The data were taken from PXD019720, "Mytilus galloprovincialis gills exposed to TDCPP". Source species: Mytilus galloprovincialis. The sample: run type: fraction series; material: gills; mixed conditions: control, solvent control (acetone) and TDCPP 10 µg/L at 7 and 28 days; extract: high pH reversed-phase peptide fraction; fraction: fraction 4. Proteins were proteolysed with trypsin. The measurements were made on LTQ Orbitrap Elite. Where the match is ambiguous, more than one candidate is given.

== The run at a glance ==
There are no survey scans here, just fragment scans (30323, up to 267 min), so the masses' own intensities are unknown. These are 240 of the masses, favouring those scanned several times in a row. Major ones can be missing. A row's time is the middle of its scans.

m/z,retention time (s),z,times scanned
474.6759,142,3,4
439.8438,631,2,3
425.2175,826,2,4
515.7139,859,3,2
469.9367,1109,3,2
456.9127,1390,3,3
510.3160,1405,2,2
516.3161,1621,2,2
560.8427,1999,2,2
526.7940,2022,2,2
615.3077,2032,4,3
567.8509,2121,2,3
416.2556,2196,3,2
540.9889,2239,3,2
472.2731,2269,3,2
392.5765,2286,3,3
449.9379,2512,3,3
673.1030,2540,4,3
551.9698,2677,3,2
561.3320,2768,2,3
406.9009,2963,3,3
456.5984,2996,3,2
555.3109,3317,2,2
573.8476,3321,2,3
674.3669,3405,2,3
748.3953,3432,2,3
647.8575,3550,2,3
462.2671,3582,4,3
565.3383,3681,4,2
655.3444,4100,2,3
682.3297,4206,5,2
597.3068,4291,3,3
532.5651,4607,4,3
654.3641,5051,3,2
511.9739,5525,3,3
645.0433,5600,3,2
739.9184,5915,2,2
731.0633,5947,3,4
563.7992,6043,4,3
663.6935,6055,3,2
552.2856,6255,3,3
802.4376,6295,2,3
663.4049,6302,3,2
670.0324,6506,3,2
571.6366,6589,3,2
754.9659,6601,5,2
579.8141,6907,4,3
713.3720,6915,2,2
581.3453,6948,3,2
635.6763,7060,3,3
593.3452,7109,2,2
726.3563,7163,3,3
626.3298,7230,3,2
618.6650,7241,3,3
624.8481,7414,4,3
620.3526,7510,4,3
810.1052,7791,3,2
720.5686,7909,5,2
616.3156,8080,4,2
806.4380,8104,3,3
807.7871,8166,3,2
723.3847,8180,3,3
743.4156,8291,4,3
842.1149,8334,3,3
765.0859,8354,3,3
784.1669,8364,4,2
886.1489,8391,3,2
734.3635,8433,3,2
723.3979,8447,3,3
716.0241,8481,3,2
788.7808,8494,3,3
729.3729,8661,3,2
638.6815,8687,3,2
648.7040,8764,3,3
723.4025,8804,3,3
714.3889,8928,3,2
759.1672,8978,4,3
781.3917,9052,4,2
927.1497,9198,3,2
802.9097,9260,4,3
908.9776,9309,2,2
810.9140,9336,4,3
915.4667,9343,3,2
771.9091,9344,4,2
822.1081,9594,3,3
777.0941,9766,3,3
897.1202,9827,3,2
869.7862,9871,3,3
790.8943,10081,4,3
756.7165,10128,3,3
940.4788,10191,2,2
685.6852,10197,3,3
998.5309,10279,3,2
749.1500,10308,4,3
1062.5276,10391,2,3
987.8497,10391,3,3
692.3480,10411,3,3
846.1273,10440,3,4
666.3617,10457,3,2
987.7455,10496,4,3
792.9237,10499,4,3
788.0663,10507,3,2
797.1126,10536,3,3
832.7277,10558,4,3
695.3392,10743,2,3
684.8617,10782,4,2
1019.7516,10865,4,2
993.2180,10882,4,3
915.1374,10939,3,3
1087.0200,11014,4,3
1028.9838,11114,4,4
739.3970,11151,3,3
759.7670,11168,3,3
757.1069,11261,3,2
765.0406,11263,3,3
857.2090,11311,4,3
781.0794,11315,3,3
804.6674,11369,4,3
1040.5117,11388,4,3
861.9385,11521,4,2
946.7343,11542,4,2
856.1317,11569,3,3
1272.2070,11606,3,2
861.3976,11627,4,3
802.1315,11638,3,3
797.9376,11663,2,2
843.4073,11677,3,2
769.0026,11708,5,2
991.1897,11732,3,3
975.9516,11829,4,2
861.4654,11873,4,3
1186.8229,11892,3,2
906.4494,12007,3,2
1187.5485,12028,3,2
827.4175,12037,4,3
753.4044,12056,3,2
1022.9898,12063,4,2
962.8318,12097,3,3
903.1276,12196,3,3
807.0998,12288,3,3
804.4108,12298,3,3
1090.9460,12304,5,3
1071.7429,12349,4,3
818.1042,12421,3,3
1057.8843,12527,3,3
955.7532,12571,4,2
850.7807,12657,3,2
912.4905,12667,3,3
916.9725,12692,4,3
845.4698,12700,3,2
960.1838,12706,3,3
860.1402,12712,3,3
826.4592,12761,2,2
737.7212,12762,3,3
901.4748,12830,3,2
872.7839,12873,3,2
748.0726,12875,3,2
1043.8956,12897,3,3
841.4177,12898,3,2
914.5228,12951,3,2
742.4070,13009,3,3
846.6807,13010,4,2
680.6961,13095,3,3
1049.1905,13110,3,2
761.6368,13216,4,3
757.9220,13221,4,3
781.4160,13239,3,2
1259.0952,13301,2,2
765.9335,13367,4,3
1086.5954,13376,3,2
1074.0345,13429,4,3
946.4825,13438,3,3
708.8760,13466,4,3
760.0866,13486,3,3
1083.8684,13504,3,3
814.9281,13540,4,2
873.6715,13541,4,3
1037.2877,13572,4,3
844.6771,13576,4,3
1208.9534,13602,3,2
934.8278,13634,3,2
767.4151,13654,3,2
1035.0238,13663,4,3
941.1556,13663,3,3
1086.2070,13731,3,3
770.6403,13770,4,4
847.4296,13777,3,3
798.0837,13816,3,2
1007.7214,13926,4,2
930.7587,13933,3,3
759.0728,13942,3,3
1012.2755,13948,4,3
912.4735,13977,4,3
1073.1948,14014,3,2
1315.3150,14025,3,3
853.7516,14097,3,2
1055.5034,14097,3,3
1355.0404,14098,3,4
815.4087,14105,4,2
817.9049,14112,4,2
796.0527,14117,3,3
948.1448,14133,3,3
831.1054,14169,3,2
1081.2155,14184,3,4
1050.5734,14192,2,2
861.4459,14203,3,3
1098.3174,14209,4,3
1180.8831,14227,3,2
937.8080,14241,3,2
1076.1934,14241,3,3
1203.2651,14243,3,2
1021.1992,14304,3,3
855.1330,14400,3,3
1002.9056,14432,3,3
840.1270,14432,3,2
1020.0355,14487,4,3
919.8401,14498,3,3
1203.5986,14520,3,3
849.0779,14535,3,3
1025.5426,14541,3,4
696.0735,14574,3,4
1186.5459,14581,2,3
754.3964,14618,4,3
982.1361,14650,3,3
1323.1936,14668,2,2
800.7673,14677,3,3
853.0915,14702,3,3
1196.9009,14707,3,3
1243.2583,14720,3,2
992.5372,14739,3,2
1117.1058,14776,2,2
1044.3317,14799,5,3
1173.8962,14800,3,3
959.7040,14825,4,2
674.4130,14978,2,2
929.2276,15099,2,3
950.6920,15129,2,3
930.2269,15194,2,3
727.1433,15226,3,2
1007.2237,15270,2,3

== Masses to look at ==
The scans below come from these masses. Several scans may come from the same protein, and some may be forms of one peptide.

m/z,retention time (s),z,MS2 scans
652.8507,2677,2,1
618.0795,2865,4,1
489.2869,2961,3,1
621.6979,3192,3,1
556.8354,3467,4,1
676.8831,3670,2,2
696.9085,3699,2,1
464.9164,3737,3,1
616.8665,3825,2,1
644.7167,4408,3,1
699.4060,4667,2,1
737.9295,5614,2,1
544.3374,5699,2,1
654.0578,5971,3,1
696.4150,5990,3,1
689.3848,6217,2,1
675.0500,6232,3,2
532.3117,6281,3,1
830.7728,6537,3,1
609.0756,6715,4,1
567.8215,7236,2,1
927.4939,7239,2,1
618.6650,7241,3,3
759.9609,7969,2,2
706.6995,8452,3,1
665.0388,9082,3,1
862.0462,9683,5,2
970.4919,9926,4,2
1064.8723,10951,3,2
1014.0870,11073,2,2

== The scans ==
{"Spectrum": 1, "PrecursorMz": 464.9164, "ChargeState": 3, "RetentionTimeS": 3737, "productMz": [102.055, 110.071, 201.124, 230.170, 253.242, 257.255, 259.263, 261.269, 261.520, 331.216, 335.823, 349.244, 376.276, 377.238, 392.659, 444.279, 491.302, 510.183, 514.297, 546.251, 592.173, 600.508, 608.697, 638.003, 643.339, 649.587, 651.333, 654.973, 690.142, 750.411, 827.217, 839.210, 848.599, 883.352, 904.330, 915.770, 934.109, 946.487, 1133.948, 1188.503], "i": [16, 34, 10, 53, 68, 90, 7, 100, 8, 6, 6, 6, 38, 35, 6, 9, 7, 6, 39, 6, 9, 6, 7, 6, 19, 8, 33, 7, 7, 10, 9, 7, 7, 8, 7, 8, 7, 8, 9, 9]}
Proposed sequence: (+229.16)-FHEVC(+57.02)DK(+229.16) (very high)
From: ubiquitinyl hydrolase 1 (MGAL_10B029267, A0A8B6GNA6)
Annotation:
* 102.055 = imm E
* 110.071 = imm H
* 230.170 = intact tag
* 349.244 = a1
* 376.276 = y1
* 377.238 = b1
* 491.302 = y2
* 514.297 = b2
* 643.339 = b3
* 651.333 = y3

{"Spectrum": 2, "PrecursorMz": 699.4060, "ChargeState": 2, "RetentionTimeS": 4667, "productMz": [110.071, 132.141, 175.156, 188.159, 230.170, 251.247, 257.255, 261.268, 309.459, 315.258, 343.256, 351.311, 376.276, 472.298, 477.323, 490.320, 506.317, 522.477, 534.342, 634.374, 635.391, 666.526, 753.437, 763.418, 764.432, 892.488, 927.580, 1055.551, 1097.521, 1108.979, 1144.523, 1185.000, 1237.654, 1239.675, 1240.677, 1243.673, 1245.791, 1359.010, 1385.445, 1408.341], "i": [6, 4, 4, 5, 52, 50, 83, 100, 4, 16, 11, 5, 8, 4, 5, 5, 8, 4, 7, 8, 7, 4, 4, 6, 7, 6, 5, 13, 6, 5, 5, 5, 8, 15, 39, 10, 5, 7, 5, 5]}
Proposed sequence: (+229.16)-IYQETGTK(+229.16) (very high)
From: CFAP61 dimerisation domain-containing protein (MGAL_10B078472, A0A8B6FQD9)
Annotation:
* 230.170 = intact tag
* 315.258 = a1
* 343.256 = b1
* 376.276 = y1
* 477.323 = y2
* 506.317 = b2
* 534.342 = y3
* 634.374 = b3
* 635.391 = y4
* 763.418 = b4
* 764.432 = y5
* 892.488 = y6
* 1055.551 = y7

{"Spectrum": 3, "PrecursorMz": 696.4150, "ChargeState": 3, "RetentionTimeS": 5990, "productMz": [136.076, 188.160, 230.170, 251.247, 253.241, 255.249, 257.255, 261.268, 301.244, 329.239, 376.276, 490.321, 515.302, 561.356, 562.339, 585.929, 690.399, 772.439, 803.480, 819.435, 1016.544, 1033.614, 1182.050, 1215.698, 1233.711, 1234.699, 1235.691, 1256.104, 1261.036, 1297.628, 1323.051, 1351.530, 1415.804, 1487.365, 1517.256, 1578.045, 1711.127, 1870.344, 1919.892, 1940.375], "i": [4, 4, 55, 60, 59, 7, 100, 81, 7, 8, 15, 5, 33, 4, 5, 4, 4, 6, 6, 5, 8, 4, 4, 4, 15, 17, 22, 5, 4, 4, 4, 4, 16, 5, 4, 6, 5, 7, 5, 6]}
Proposed sequence: (+229.16)-VADPDK(+229.16)TVIEANK(+229.16) (high)
From: Cysteine and histidine-rich domain-containing protein 1 (MGAL_10B072753, A0A8B6GKG6)
Annotation:
* 230.170 = intact tag
* 301.244 = a1
* 329.239 = b1
* 376.276 = y1
* 490.321 = y2
* 515.302 = b3
* 561.356 = y3
* 690.399 = y4
* 803.480 = y5

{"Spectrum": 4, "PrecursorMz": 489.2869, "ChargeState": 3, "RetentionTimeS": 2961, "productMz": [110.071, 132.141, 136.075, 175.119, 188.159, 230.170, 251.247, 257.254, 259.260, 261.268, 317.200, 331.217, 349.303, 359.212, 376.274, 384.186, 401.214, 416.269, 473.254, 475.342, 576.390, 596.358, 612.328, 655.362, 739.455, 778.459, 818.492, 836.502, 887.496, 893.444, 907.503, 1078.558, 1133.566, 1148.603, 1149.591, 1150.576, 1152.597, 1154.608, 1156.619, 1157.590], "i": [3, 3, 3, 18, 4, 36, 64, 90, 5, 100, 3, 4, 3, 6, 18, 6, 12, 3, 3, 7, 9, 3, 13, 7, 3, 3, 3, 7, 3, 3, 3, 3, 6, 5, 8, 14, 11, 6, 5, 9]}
Proposed sequence: (+229.16)-EN(+0.98)RPYTVK(+229.16) (low) or (+229.16)-ENRPYTVK(+229.16) selected as M+1 (low)
From: SH3 domain-containing protein (MGAL_10B073607, A0A8B6HA24)
Annotation for the first candidate:
* 136.075 = imm Y
* 230.170 = intact tag
* 331.217 = a1
* 359.212 = b1
* 376.274 = y1
* 475.342 = y2
* 576.390 = y3
* 612.328 = b3-H2O
* 739.455 = y4
* 818.492 = y5-H2O
* 836.502 = y5

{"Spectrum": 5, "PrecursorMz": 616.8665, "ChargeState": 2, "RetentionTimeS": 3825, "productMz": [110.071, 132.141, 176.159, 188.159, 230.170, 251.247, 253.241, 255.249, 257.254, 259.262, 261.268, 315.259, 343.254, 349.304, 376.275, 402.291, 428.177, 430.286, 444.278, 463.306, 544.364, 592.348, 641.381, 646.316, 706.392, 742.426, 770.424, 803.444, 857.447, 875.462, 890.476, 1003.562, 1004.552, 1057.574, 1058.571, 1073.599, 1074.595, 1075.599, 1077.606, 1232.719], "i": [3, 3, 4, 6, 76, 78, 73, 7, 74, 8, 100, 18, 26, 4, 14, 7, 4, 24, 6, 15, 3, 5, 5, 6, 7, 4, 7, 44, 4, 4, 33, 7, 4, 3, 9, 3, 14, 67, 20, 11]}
Proposed sequence: (+229.16)-LSPNESK(+229.16) (high)
From: SH3 domain-containing protein (MGAL_10B073607, A0A8B6HA24)
Annotation:
* 230.170 = intact tag
* 315.259 = a1
* 343.254 = b1
* 376.275 = y1
* 402.291 = a2
* 428.177 = internal-SPNE
* 430.286 = b2
* 463.306 = y2
* 592.348 = y3
* 641.381 = b4
* 706.392 = y4
* 742.426 = a5
* 770.424 = b5
* 803.444 = y5
* 857.447 = b6
* 890.476 = y6
* 1232.719 = parent

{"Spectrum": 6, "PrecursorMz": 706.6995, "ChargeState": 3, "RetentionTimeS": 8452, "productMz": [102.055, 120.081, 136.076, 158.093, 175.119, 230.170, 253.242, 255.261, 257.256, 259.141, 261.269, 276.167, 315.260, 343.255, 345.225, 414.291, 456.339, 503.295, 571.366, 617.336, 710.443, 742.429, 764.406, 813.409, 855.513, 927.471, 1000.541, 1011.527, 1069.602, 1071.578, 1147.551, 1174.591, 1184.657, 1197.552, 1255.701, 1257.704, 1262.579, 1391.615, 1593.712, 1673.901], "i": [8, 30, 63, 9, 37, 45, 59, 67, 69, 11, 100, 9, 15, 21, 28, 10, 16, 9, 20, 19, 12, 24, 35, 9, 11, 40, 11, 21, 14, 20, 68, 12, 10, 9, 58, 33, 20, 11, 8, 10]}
Proposed sequence: (+229.16)-LLDREDGYYFNNLTR (very high)
From: SH3 domain-containing protein (MGAL_10B073607, A0A8B6HA24)
Annotation:
* 102.055 = imm E
* 120.081 = imm F
* 136.076 = imm Y
* 158.093 = y1-NH3
* 175.119 = y1
* 230.170 = intact tag
* 259.141 = y2-NH3
* 276.167 = y2
* 315.260 = a1
* 343.255 = b1
* 456.339 = b2
* 503.295 = y4
* 571.366 = b3
* 617.336 = y5
* 710.443 = b4-NH3
* 764.406 = y6
* 927.471 = y7
* 1011.527 = b7-NH3
* 1147.551 = y9
* 1174.591 = b8-NH3
* 1262.579 = y10
* 1391.615 = y11

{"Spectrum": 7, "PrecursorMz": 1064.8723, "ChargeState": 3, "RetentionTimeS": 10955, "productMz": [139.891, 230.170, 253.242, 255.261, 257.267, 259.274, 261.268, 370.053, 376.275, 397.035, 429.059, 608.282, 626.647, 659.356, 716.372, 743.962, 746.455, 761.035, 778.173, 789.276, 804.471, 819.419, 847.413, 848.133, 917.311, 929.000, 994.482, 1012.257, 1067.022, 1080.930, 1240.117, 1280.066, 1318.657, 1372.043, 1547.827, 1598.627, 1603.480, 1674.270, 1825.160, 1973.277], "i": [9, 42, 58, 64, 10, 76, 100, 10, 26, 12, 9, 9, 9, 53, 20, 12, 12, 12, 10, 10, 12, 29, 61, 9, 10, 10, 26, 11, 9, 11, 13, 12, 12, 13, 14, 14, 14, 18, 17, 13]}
Proposed sequence: (+229.16)-GSGIDGMFPEDEESFDK(+229.16)FGEAIK(+229.16) (high)
From: Translation initiation factor 3 subunit J (MGAL_10B060697, A0A8B6BXP6)
Annotation:
* 230.170 = intact tag
* 376.275 = y1
* 659.356 = b5
* 716.372 = b6
* 746.455 = y5
* 819.419 = a7
* 847.413 = b7
* 994.482 = b8

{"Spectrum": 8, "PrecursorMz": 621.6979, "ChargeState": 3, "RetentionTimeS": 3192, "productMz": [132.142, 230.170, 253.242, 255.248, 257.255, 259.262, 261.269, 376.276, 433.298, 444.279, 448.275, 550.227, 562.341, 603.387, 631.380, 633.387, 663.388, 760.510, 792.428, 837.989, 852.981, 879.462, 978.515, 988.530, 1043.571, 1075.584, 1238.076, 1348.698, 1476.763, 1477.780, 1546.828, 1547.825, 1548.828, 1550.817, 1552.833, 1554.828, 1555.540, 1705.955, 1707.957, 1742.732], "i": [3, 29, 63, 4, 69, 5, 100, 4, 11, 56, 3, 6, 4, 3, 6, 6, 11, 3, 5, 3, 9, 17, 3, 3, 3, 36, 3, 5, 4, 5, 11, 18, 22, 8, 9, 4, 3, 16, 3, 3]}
Proposed sequence: (+229.16)-GSGK(+229.16)PVSETEGK(+229.16) (very high)
From: Gamma-soluble NSF attachment protein (MGAL_10B070349, A0A8B6CJA8)
Annotation:
* 230.170 = intact tag
* 376.276 = y1
* 433.298 = y2
* 562.341 = y3
* 663.388 = y4
* 792.428 = y5
* 879.462 = y6
* 1075.584 = y8

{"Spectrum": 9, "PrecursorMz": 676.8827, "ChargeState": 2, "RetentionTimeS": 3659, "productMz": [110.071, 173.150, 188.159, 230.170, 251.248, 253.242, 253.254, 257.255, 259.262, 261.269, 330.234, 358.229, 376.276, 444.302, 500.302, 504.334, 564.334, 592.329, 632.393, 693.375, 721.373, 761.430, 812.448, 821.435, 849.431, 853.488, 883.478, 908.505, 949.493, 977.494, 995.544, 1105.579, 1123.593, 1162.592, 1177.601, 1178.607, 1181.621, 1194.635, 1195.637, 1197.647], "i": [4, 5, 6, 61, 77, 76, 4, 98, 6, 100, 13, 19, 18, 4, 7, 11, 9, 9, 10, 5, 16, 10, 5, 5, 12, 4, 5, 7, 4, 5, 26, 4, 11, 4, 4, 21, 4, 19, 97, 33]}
Proposed sequence: (+229.16)-QSFEQQK(+229.16) (very high)
From: Golgi integral membrane protein 4 (MGAL_10B053528, A0A8B6G398)
Annotation:
* 230.170 = intact tag
* 330.234 = a1
* 358.229 = b1
* 376.276 = y1
* 504.334 = y2
* 564.334 = a3
* 592.329 = b3
* 632.393 = y3
* 693.375 = a4
* 721.373 = b4
* 761.430 = y4
* 821.435 = a5
* 849.431 = b5
* 908.505 = y5
* 949.493 = a6
* 977.494 = b6
* 995.544 = y6

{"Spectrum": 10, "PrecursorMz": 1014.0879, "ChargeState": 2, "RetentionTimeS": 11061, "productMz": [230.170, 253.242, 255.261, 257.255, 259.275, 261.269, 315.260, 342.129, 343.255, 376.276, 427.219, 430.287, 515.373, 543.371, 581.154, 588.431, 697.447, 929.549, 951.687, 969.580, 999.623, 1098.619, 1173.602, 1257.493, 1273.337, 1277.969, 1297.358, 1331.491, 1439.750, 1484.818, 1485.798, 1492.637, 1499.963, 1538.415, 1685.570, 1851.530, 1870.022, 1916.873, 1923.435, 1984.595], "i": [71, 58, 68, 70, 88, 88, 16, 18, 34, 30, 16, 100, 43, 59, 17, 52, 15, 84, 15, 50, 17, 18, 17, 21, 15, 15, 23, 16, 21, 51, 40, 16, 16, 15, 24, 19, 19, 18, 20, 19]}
Proposed sequence: (+229.16)-LSLPTLDEPEDLVK(+229.16) (very high)
From: Eukaryotic translation initiation factor 3 subunit D (MGAL_10B036759, A0A8B6EC57)
Annotation:
* 230.170 = intact tag
* 315.260 = a1
* 342.129 = internal-DEP
* 343.255 = b1
* 376.276 = y1
* 427.219 = internal-PTLD
* 430.287 = b2
* 515.373 = a3
* 543.371 = b3
* 588.431 = y3
* 929.549 = y6
* 969.580 = b7
* 1098.619 = b8
* 1439.750 = b11
* 1484.818 = y11

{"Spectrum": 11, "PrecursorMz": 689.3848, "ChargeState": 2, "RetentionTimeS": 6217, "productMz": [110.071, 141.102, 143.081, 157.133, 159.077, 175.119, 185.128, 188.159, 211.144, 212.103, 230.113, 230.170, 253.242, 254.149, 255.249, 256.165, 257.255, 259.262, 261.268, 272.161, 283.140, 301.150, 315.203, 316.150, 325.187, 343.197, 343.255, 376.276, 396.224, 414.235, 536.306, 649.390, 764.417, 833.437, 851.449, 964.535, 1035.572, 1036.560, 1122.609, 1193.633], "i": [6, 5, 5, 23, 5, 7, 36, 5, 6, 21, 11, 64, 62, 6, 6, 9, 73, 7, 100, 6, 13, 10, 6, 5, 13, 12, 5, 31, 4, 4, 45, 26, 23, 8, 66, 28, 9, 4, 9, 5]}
Proposed sequence: IAASALSDIC(+57.02)K(+229.16) (very high)
From: Sperm-associated antigen 6 (MGAL_10B072896, A0A8B6GL71)
Annotation:
* 143.081 = internal-AA
* 157.133 = a2
* 159.077 = internal-AS
* 185.128 = b2
* 212.103 = internal-AAS-H2O
* 230.113 = internal-AAS
* 230.170 = intact tag
* 254.149 = internal-SAL-H2O
* 256.165 = b3
* 272.161 = internal-SAL
* 301.150 = internal-AASA
* 315.203 = a4
* 316.150 = internal-LSD
* 325.187 = b4-H2O
* 343.197 = b4
* 376.276 = y1
* 396.224 = b5-H2O
* 414.235 = b5
* 536.306 = y2
* 649.390 = y3
* 764.417 = y4
* 833.437 = y5-H2O
* 851.449 = y5
* 964.535 = y6
* 1035.572 = y7
* 1122.609 = y8
* 1193.633 = y9

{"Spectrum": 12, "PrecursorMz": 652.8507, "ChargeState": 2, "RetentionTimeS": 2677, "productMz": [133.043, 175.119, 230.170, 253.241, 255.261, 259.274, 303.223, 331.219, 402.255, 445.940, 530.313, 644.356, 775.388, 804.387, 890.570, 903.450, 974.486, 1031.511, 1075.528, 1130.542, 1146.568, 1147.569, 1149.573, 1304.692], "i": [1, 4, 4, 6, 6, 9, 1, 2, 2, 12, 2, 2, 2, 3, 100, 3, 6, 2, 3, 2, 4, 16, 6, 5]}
Proposed sequence: (+229.16)-TAQNC(+57.02)VAGVR (high)
From: SH3 domain-containing protein (MGAL_10B073607, A0A8B6HA24)
Annotation:
* 133.043 = imm C(cam)
* 175.119 = y1
* 230.170 = intact tag
* 303.223 = a1
* 331.219 = b1
* 402.255 = b2
* 530.313 = b3
* 644.356 = b4
* 775.388 = y7
* 804.387 = b5
* 903.450 = b6
* 974.486 = b7
* 1031.511 = b8
* 1304.692 = parent

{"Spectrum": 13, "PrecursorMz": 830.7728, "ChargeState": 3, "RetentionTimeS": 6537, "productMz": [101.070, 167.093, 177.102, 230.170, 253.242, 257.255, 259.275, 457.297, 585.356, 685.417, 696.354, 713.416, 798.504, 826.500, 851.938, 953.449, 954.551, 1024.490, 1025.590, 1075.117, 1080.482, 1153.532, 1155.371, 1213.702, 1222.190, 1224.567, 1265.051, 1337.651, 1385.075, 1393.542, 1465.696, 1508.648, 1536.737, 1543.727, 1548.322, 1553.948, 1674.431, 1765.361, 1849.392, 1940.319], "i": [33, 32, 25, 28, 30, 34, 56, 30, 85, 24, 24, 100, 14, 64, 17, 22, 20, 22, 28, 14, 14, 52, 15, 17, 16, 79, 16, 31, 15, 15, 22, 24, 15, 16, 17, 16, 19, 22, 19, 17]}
Proposed sequence: (+229.16)-QVQQLQAQLAEAEQQH(+57.02)AQR (moderate)
From: Rootletin (MGAL_10B045041, A0A8B6DSH5), if the peptide is right
Annotation:
* 101.070 = imm Q
* 230.170 = intact tag
* 457.297 = b2
* 585.356 = b3
* 685.417 = a4
* 696.354 = y5
* 713.416 = b4
* 798.504 = a5
* 826.500 = b5
* 953.449 = y7
* 954.551 = b6
* 1024.490 = y8
* 1025.590 = b7
* 1153.532 = y9
* 1224.567 = y10
* 1337.651 = y11
* 1465.696 = y12
* 1536.737 = y13

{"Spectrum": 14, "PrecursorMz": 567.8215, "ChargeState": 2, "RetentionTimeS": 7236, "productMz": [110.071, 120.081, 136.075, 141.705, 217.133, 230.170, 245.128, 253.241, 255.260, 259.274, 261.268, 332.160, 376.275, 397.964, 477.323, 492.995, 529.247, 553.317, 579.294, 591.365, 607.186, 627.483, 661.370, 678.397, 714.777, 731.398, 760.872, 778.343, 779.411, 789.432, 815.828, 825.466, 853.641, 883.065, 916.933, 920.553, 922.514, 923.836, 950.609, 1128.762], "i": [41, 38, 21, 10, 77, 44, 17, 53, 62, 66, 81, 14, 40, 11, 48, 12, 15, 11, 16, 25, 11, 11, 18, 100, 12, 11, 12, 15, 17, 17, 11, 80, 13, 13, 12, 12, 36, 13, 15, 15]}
Proposed sequence: (+42.01)-AVPFSNTK(+229.16) (very high)
From: Peroxin-19 (MGAL_10B046529, A0A8B6H8H9)
Annotation:
* 120.081 = imm F
* 230.170 = intact tag
* 332.160 = internal-PFS
* 376.275 = y1
* 477.323 = y2
* 591.365 = y3
* 661.370 = y4-NH3
* 678.397 = y4
* 825.466 = y5
* 922.514 = y6

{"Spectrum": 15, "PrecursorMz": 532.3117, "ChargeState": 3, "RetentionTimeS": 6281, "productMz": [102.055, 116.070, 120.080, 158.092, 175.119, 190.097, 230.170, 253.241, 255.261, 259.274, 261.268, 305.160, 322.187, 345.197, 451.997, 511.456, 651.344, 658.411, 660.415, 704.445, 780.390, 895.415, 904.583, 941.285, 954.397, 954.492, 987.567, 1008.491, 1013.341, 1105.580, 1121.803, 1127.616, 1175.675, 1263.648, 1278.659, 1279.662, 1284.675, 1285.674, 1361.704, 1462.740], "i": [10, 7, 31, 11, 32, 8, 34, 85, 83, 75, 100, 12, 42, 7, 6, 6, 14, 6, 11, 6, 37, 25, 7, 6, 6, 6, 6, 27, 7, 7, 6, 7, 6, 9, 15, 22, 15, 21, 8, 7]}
Proposed sequence: (+229.16)-K(+229.16)LDESLEFR (very high)
From: Rootletin (MGAL_10B045041, A0A8B6DSH5)
Annotation:
* 102.055 = imm E
* 120.080 = imm F
* 158.092 = y1-NH3
* 175.119 = y1
* 230.170 = intact tag
* 305.160 = y2-NH3
* 322.187 = y2
* 651.344 = y5
* 780.390 = y6
* 895.415 = y7
* 1008.491 = y8

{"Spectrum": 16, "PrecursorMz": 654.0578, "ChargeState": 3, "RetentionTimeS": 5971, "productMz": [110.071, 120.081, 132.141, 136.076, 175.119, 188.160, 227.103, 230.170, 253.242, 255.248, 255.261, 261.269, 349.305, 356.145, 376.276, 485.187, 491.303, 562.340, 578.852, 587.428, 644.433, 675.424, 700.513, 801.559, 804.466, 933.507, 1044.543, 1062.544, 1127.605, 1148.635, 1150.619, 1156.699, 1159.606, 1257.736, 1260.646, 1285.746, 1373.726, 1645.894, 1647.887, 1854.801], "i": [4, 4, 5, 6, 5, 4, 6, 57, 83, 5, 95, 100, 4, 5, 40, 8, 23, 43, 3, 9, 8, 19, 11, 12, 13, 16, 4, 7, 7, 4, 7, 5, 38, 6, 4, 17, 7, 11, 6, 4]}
Proposed sequence: (+229.16)-K(+229.16)LTPEEEIADK(+229.16) (very high)
From: Translation initiation factor 3 subunit J (MGAL_10B060697, A0A8B6BXP6)
Annotation:
* 230.170 = intact tag
* 356.145 = internal-PEE
* 376.276 = y1
* 485.187 = internal-PEEE
* 491.303 = y2
* 562.340 = y3
* 578.852 = b6(2+)
* 587.428 = b1
* 675.424 = y4
* 700.513 = b2
* 801.559 = b3
* 804.466 = y5
* 933.507 = y6
* 1044.543 = y7-H2O
* 1062.544 = y7
* 1156.699 = b6
* 1159.606 = y8
* 1260.646 = y9
* 1285.746 = b7
* 1373.726 = y10

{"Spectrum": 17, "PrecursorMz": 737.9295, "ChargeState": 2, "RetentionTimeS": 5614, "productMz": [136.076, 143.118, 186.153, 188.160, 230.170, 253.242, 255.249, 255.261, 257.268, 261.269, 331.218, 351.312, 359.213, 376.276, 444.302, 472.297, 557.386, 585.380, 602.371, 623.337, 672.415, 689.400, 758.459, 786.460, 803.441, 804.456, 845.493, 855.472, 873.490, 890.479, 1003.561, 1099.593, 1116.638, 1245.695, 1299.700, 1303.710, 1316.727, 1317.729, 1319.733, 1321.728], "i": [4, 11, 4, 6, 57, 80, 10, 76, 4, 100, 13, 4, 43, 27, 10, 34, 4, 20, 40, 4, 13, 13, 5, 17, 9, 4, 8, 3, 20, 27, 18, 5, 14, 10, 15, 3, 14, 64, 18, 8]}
Proposed sequence: (+229.16)-ELLSNSPEK(+229.16) (very high)
From: CFAP61 dimerisation domain-containing protein (MGAL_10B078472, A0A8B6FQD9)
Annotation:
* 230.170 = intact tag
* 331.218 = a1
* 359.213 = b1
* 376.276 = y1
* 444.302 = a2
* 472.297 = b2
* 557.386 = a3
* 585.380 = b3
* 602.371 = y3
* 672.415 = b4
* 689.400 = y4
* 758.459 = a5
* 786.460 = b5
* 803.441 = y5
* 845.493 = a6
* 855.472 = b6-H2O
* 873.490 = b6
* 890.479 = y6
* 1003.561 = y7
* 1099.593 = b8
* 1116.638 = y8

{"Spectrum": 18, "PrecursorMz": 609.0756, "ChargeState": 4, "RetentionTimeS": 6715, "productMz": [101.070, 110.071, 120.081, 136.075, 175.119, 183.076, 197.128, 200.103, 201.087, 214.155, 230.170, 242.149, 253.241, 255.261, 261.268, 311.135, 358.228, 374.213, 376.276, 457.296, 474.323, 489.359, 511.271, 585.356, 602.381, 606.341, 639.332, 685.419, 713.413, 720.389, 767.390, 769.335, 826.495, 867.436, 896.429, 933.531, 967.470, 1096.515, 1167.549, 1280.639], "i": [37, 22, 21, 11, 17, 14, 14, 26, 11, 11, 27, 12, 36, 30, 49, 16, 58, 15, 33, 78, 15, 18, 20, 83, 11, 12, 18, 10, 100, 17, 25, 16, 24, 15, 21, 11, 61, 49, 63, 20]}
Proposed sequence: (+229.16)-QVQQLQAQLAEAEQQHAQR (very high)
From: Rootletin (MGAL_10B045041, A0A8B6DSH5)
Annotation:
* 101.070 = imm Q
* 110.071 = imm H
* 175.119 = y1
* 183.076 = internal-AE-H2O
* 200.103 = internal-QA
* 201.087 = internal-AE
* 214.155 = internal-QL-CO
* 230.170 = intact tag
* 242.149 = internal-QL
* 358.228 = b1
* 374.213 = y3
* 457.296 = b2
* 511.271 = y4
* 585.356 = b3
* 639.332 = y5
* 685.419 = a4
* 713.413 = b4
* 767.390 = y6
* 826.495 = b5
* 896.429 = y7
* 967.470 = y8
* 1096.515 = y9
* 1167.549 = y10
* 1280.639 = y11

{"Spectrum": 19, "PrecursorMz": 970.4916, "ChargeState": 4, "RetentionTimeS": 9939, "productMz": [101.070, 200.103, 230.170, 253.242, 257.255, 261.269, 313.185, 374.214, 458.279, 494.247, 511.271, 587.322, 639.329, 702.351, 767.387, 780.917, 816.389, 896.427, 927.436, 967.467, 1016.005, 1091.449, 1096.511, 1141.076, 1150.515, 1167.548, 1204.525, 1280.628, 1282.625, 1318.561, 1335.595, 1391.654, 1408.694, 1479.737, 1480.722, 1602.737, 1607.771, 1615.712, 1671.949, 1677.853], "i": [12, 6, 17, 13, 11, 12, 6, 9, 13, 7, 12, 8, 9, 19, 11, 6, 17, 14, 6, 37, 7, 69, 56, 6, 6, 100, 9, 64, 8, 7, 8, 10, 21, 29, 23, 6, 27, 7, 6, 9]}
Compared with scan 18, the neutral mass is about 1445.66 Da heavier. Recurring here: that scan's y4, y5, y6, y7, y8, y9, y10 and y11.
Proposed sequence: (+229.16)-LDEDNC(+57.02)DLNK(+229.16)QVQQLQAQLAEAEQQHAQR (very high)
From: Rootletin (MGAL_10B045041, A0A8B6DSH5)
Annotation:
* 101.070 = imm Q
* 200.103 = internal-QA
* 230.170 = intact tag
* 313.185 = internal-LQA
* 374.214 = y3
* 458.279 = b2
* 494.247 = y4-NH3
* 511.271 = y4
* 587.322 = b3
* 639.329 = y5
* 702.351 = b4
* 767.387 = y6
* 816.389 = b5
* 896.427 = y7
* 967.467 = y8
* 1016.005 = b13(2+)
* 1091.449 = b7
* 1096.511 = y9
* 1150.515 = y10-NH3
* 1167.548 = y10
* 1204.525 = b8
* 1280.628 = y11
* 1318.561 = b9
* 1391.654 = y12-NH3
* 1408.694 = y12
* 1479.737 = y13
* 1607.771 = y14

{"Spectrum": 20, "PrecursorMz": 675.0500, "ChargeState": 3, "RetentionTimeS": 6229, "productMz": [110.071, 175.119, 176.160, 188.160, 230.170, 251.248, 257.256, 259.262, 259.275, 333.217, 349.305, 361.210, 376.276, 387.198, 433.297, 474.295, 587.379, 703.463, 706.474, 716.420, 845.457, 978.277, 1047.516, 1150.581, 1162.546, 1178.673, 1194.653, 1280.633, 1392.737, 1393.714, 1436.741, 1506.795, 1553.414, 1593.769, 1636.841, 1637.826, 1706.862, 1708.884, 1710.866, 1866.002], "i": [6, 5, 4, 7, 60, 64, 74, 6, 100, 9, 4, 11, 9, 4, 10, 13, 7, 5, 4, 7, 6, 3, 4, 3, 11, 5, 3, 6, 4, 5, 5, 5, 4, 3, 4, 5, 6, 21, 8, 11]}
Proposed sequence: (+229.16)-MILEESDDAK(+229.16)GK(+229.16) (very high)
From: SH3 domain-containing protein (MGAL_10B073607, A0A8B6HA24)
Annotation:
* 230.170 = intact tag
* 333.217 = a1
* 361.210 = b1
* 376.276 = y1
* 433.297 = y2
* 474.295 = b2
* 587.379 = b3
* 716.420 = b4
* 845.457 = b5
* 1047.516 = b7
* 1162.546 = b8
* 1178.673 = y7
* 1436.741 = y9

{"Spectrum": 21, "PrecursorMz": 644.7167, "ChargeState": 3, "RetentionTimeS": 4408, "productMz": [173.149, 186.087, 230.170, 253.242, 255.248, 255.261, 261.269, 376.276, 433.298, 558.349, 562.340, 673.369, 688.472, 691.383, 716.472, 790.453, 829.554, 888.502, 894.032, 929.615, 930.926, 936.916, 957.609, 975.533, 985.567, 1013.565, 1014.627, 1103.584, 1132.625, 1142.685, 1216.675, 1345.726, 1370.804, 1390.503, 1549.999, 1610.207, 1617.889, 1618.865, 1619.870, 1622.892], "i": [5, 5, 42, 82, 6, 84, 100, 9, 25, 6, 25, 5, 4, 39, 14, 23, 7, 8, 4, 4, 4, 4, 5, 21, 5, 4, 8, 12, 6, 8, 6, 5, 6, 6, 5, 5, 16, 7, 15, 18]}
Proposed sequence: (+229.16)-K(+229.16)ELQGQVEEGK(+229.16) (very high)
From: Peroxin-19 (MGAL_10B046529, A0A8B6H8H9)
Annotation:
* 230.170 = intact tag
* 376.276 = y1
* 433.298 = y2
* 562.340 = y3
* 673.369 = y10(2+)
* 688.472 = a2
* 691.383 = y4
* 716.472 = b2
* 790.453 = y5
* 829.554 = b3
* 929.615 = a4
* 957.609 = b4
* 975.533 = y7
* 1014.627 = b5
* 1103.584 = y8
* 1142.685 = b6
* 1216.675 = y9
* 1345.726 = y10
* 1370.804 = b8

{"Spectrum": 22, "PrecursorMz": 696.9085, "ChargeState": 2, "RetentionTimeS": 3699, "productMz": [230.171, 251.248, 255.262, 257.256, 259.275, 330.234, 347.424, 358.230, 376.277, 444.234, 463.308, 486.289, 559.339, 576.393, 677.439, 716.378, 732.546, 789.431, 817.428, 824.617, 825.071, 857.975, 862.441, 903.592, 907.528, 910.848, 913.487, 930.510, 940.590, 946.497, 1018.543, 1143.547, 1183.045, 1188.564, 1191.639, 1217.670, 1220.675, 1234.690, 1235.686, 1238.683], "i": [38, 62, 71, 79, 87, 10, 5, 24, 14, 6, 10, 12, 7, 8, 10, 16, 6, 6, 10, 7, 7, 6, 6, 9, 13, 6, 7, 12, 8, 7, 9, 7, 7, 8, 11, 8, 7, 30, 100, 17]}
Proposed sequence: (+229.16)-QQTETLSK(+229.16) (very high)
From: Tetratricopeptide repeat protein 30 (MGAL_10B014337, A0A8B6CPP5)
Annotation:
* 230.171 = intact tag
* 330.234 = a1
* 358.230 = b1
* 376.277 = y1
* 463.308 = y2
* 486.289 = b2
* 559.339 = a3
* 576.393 = y3
* 677.439 = y4
* 716.378 = b4
* 789.431 = a5
* 817.428 = b5
* 907.528 = y6
* 913.487 = b6-NH3
* 930.510 = b6

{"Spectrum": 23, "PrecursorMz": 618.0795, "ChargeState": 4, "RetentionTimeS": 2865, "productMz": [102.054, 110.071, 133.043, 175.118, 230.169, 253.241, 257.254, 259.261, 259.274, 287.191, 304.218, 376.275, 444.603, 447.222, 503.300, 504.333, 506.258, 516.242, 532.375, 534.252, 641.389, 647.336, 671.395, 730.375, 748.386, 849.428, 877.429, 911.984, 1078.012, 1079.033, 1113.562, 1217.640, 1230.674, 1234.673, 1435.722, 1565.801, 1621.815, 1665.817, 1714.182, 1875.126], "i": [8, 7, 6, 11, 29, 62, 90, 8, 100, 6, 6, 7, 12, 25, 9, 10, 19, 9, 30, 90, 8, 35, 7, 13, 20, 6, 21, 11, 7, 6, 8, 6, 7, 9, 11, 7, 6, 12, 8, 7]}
Proposed sequence: (+229.16)-GC(+57.02)SITESNSGQDK(+229.16)DK(+229.16)R (very high)
From: NAD-dependent epimerase/dehydratase domain-containing protein (MGAL_10B047431, A0A8B6CYG5)
Annotation:
* 102.054 = imm E
* 133.043 = imm C(cam)
* 175.118 = y1
* 230.169 = intact tag
* 287.191 = b1
* 447.222 = b2
* 506.258 = a3
* 516.242 = b3-H2O
* 532.375 = y2
* 534.252 = b3
* 647.336 = b4
* 730.375 = b5-H2O
* 748.386 = b5
* 849.428 = a6
* 877.429 = b6
* 911.984 = y12(2+)

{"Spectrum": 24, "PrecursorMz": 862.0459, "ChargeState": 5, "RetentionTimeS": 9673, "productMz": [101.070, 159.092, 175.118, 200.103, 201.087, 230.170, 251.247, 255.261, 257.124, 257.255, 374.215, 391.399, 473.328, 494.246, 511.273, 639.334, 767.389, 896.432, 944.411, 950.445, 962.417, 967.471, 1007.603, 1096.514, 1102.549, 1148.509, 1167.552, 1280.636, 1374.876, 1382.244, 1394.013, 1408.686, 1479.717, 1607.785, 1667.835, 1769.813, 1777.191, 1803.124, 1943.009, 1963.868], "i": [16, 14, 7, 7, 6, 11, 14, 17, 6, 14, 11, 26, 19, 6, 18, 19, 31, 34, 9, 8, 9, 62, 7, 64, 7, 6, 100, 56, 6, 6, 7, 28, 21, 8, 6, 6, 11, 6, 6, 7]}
Against scan 19, the neutral mass is about 427.26 Da heavier. Recurring here: that scan's y7, y8, y9, y10, y11, y12, y13 and y14.
Proposed sequence: (+229.16)-SLARLDEDNC(+57.02)DLNK(+229.16)QVQQLQAQLAEAEQQHAQR (high)
From: Rootletin (MGAL_10B045041, A0A8B6DSH5)
Annotation:
* 101.070 = imm Q
* 175.118 = y1
* 200.103 = internal-QA
* 201.087 = internal-AE
* 230.170 = intact tag
* 257.124 = internal-QQ
* 374.215 = y3
* 473.328 = a3
* 494.246 = y4-NH3
* 511.273 = y4
* 639.334 = y5
* 767.389 = y6
* 896.432 = y7
* 950.445 = y8-NH3
* 967.471 = y8
* 1096.514 = y9
* 1102.549 = y19(2+)
* 1167.552 = y10
* 1280.636 = y11
* 1408.686 = y12
* 1479.717 = y13
* 1607.785 = y14

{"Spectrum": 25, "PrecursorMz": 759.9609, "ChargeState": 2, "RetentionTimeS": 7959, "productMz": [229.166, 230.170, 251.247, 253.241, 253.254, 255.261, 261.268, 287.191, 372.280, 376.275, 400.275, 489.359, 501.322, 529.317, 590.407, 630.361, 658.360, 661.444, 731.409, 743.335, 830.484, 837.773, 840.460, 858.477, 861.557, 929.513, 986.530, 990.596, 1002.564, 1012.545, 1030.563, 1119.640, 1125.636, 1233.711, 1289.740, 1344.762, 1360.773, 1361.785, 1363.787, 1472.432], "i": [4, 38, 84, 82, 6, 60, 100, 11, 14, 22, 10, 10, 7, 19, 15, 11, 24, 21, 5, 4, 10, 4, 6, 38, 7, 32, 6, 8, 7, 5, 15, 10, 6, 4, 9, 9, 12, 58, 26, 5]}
Proposed sequence: (+229.16)-GLEETVATLK(+229.16) (very high)
From: Rootletin (MGAL_10B045041, A0A8B6DSH5)
Annotation:
* 230.170 = intact tag
* 287.191 = b1
* 372.280 = a2
* 376.275 = y1
* 400.275 = b2
* 489.359 = y2
* 501.322 = a3
* 529.317 = b3
* 590.407 = y3
* 630.361 = a4
* 658.360 = b4
* 661.444 = y4
* 830.484 = a6
* 840.460 = b6-H2O
* 858.477 = b6
* 861.557 = y6
* 929.513 = b7
* 990.596 = y7
* 1002.564 = a8
* 1012.545 = b8-H2O
* 1030.563 = b8
* 1119.640 = y8
* 1125.636 = b9-H2O

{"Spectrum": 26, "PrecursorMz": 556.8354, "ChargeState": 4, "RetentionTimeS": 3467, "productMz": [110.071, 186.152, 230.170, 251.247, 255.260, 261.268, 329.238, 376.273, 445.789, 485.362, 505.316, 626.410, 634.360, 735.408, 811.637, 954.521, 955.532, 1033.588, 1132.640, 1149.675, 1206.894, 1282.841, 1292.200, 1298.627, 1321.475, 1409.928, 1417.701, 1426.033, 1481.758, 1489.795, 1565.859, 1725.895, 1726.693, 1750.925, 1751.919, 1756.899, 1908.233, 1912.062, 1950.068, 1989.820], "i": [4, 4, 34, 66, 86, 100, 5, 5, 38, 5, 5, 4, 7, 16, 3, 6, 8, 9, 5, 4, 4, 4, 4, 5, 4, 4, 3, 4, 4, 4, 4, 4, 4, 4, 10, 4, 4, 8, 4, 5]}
Proposed sequence: (+229.16)-K(+229.16)SETEVK(+229.16)TEEK(+229.16) (high)
From: Peroxin-19 (MGAL_10B046529, A0A8B6H8H9)
Annotation:
* 230.170 = intact tag
* 376.273 = y1
* 505.316 = y2
* 634.360 = y3
* 735.408 = y4
* 1033.588 = b5
* 1132.640 = b6

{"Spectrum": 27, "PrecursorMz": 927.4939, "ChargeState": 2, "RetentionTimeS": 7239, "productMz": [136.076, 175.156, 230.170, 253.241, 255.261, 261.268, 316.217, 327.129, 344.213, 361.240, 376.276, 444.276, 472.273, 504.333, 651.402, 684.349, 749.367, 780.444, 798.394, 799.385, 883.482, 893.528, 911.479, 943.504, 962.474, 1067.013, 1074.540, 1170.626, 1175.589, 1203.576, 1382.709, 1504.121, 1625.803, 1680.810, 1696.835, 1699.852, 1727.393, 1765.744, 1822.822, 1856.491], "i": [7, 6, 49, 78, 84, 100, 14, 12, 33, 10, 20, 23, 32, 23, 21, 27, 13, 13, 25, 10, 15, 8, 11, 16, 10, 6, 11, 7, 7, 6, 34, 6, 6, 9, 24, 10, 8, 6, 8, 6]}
Proposed sequence: (+229.16)-NQPDNIYEFGAK(+229.16) (very high)
From: Peroxin-19 (MGAL_10B046529, A0A8B6H8H9)
Annotation:
* 136.076 = imm Y
* 230.170 = intact tag
* 316.217 = a1
* 327.129 = internal-PDN
* 344.213 = b1
* 376.276 = y1
* 444.276 = a2
* 472.273 = b2
* 504.333 = y3
* 651.402 = y4
* 684.349 = b4
* 780.444 = y5
* 798.394 = b5
* 883.482 = a6
* 911.479 = b6
* 943.504 = y6
* 1074.540 = b7
* 1170.626 = y8
* 1175.589 = a8
* 1203.576 = b8
* 1382.709 = y10

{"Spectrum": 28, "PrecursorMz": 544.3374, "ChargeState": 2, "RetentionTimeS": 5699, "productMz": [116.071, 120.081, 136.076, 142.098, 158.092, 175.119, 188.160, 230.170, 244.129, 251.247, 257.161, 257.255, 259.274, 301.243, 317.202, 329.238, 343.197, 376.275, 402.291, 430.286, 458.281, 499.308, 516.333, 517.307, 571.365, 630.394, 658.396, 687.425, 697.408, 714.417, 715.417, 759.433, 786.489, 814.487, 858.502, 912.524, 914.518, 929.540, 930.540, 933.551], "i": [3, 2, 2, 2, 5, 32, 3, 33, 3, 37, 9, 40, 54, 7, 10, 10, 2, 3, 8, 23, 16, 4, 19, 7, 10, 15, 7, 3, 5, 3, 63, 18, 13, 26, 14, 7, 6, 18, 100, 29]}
Proposed sequence: (+229.16)-VEISGVVR (very high)
From: EF-hand domain-containing protein (MGAL_10B005765, A0A8B6C0K7)
Annotation:
* 158.092 = y1-NH3
* 175.119 = y1
* 230.170 = intact tag
* 244.129 = internal-SGV
* 257.161 = y2-NH3
* 301.243 = a1
* 329.238 = b1
* 343.197 = internal-SGVV
* 430.286 = a2
* 458.281 = b2
* 517.307 = y5
* 571.365 = b3
* 630.394 = y6
* 658.396 = b4
* 687.425 = a5
* 697.408 = b5-H2O
* 715.417 = b5
* 759.433 = y7
* 786.489 = a6
* 814.487 = b6

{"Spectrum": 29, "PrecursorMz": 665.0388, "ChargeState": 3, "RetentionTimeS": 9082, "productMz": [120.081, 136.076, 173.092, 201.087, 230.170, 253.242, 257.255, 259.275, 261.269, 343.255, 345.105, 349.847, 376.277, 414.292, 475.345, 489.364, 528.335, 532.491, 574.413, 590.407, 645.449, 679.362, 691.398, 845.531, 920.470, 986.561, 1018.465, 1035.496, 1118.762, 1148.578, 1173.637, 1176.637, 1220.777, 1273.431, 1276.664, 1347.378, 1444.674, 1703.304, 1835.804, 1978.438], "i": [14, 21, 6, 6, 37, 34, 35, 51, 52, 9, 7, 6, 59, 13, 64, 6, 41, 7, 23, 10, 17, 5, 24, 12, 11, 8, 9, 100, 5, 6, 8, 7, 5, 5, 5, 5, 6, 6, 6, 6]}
Proposed sequence: (+229.16)-LANYNDDLAEAVVK(+229.16) (very high)
From: Sperm-associated antigen 6 (MGAL_10B072896, A0A8B6GL71)
Annotation:
* 136.076 = imm Y
* 173.092 = internal-AE-CO
* 201.087 = internal-AE
* 230.170 = intact tag
* 343.255 = b1
* 345.105 = internal-NDD
* 376.277 = y1
* 414.292 = b2
* 475.345 = y2
* 528.335 = b3
* 574.413 = y3
* 645.449 = y4
* 691.398 = b4
* 845.531 = y6
* 920.470 = b6
* 1018.465 = b7-NH3
* 1035.496 = b7
* 1148.578 = b8

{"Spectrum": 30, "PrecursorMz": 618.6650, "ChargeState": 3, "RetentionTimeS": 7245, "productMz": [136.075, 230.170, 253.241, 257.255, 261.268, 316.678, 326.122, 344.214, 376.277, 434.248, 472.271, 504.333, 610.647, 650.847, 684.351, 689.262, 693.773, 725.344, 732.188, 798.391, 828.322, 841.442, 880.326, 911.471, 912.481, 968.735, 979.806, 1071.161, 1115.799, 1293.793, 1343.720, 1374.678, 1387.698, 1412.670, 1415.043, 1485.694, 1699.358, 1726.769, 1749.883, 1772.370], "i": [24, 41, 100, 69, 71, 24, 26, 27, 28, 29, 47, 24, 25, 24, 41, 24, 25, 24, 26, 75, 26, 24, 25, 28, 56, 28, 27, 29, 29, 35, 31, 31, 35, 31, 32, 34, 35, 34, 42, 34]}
The same neutral mass as scan 27, at another charge and at about the same time. Recurring here: that scan's b1, b2, b4, b5, b6, y1 and y3.
Proposed sequence: (+229.16)-NQPDNIYEFGAK(+229.16) (very high)
From: Peroxin-19 (MGAL_10B046529, A0A8B6H8H9)
Annotation:
* 136.075 = imm Y
* 230.170 = intact tag
* 344.214 = b1
* 376.277 = y1
* 472.271 = b2
* 504.333 = y3
* 684.351 = b4
* 798.391 = b5
* 911.471 = b6

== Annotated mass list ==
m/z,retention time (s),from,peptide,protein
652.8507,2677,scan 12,(+229.16)-TAQNC(+57.02)VAGVR,SH3 domain-containing protein (A0A8B6HA24)
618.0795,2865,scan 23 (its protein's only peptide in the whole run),(+229.16)-GC(+57.02)SITESNSGQDK(+229.16)DK(+229.16)R,NAD-dependent epimerase/dehydratase domain-containing protein (A0A8B6CYG5) (rests on one peptide)
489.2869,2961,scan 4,(+229.16)-EN(+0.98)RPYTVK(+229.16) (uncertain),SH3 domain-containing protein (A0A8B6HA24)
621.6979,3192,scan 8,(+229.16)-GSGK(+229.16)PVSETEGK(+229.16),Gamma-soluble NSF attachment protein (A0A8B6CJA8)
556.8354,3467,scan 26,(+229.16)-K(+229.16)SETEVK(+229.16)TEEK(+229.16),Peroxin-19 (A0A8B6H8H9)
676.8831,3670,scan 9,(+229.16)-QSFEQQK(+229.16),Golgi integral membrane protein 4 (A0A8B6G398)
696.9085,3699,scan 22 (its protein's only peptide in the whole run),(+229.16)-QQTETLSK(+229.16),Tetratricopeptide repeat protein 30 (A0A8B6CPP5) (rests on one peptide)
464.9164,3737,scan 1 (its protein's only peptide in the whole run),(+229.16)-FHEVC(+57.02)DK(+229.16),ubiquitinyl hydrolase 1 (A0A8B6GNA6) (rests on one peptide)
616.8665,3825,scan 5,(+229.16)-LSPNESK(+229.16),SH3 domain-containing protein (A0A8B6HA24)
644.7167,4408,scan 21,(+229.16)-K(+229.16)ELQGQVEEGK(+229.16),Peroxin-19 (A0A8B6H8H9)
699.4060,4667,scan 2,(+229.16)-IYQETGTK(+229.16),CFAP61 dimerisation domain-containing protein (A0A8B6FQD9)
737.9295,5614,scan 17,(+229.16)-ELLSNSPEK(+229.16),CFAP61 dimerisation domain-containing protein (A0A8B6FQD9)
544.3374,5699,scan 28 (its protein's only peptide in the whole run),(+229.16)-VEISGVVR,EF-hand domain-containing protein (A0A8B6C0K7) (rests on one peptide)
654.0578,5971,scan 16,(+229.16)-K(+229.16)LTPEEEIADK(+229.16),Translation initiation factor 3 subunit J (A0A8B6BXP6)
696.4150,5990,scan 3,(+229.16)-VADPDK(+229.16)TVIEANK(+229.16),Cysteine and histidine-rich domain-containing protein 1 (A0A8B6GKG6)
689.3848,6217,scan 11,IAASALSDIC(+57.02)K(+229.16),Sperm-associated antigen 6 (A0A8B6GL71)
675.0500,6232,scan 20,(+229.16)-MILEESDDAK(+229.16)GK(+229.16),SH3 domain-containing protein (A0A8B6HA24)
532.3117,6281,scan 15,(+229.16)-K(+229.16)LDESLEFR,Rootletin (A0A8B6DSH5)
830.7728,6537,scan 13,(+229.16)-QVQQLQAQLAEAEQQH(+57.02)AQR (uncertain),"Rootletin (A0A8B6DSH5), if the peptide is right"
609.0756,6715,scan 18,(+229.16)-QVQQLQAQLAEAEQQHAQR,Rootletin (A0A8B6DSH5)
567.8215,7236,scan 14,(+42.01)-AVPFSNTK(+229.16),Peroxin-19 (A0A8B6H8H9)
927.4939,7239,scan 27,(+229.16)-NQPDNIYEFGAK(+229.16),Peroxin-19 (A0A8B6H8H9)
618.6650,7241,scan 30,(+229.16)-NQPDNIYEFGAK(+229.16),Peroxin-19 (A0A8B6H8H9)
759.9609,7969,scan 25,(+229.16)-GLEETVATLK(+229.16),Rootletin (A0A8B6DSH5)
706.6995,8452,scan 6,(+229.16)-LLDREDGYYFNNLTR,SH3 domain-containing protein (A0A8B6HA24)
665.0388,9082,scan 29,(+229.16)-LANYNDDLAEAVVK(+229.16),Sperm-associated antigen 6 (A0A8B6GL71)
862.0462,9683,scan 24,(+229.16)-SLARLDEDNC(+57.02)DLNK(+229.16)QVQQLQAQLAEAEQQHAQR,Rootletin (A0A8B6DSH5)
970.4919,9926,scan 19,(+229.16)-LDEDNC(+57.02)DLNK(+229.16)QVQQLQAQLAEAEQQHAQR,Rootletin (A0A8B6DSH5)
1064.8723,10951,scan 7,(+229.16)-GSGIDGMFPEDEESFDK(+229.16)FGEAIK(+229.16),Translation initiation factor 3 subunit J (A0A8B6BXP6)
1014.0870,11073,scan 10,(+229.16)-LSLPTLDEPEDLVK(+229.16),Eukaryotic translation initiation factor 3 subunit D (A0A8B6EC57)

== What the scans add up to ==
- Scans 2 and 17: 2 peptides of CFAP61 dimerisation domain-containing protein (MGAL_10B078472, A0A8B6FQD9). These scans cover residues 157-165 and 195-202 of its 229 residues.
- Scans 4, 5, 6, 12 and 20: 5 peptides of SH3 domain-containing protein (MGAL_10B073607, A0A8B6HA24). These scans cover residues 133-139, 209-218, 470-481, 739-746 and 839-853 of its 916 residues.
- Scans 7 and 16: 2 peptides of Translation initiation factor 3 subunit J (MGAL_10B060697, A0A8B6BXP6). These scans cover residues 8-18 and 42-64 of its 157 residues.
- Scans 11 and 29: 2 peptides of Sperm-associated antigen 6 (MGAL_10B072896, A0A8B6GL71). These scans cover residues 68-81 and 186-196 of its 507 residues.
- Scans 14, 21, 26, 27 and 30: 4 peptides of Peroxin-19 (MGAL_10B046529, A0A8B6H8H9). These scans cover residues 2-9, 30-41, 328-338 and 378-388 of its 797 residues.
- Scans 15, 18, 19, 24 and 25: 5 peptides of Rootletin (MGAL_10B045041, A0A8B6DSH5). These scans cover residues 9-41, 84-93 and 148-156 of its 201 residues. Scan 13 may belong here too.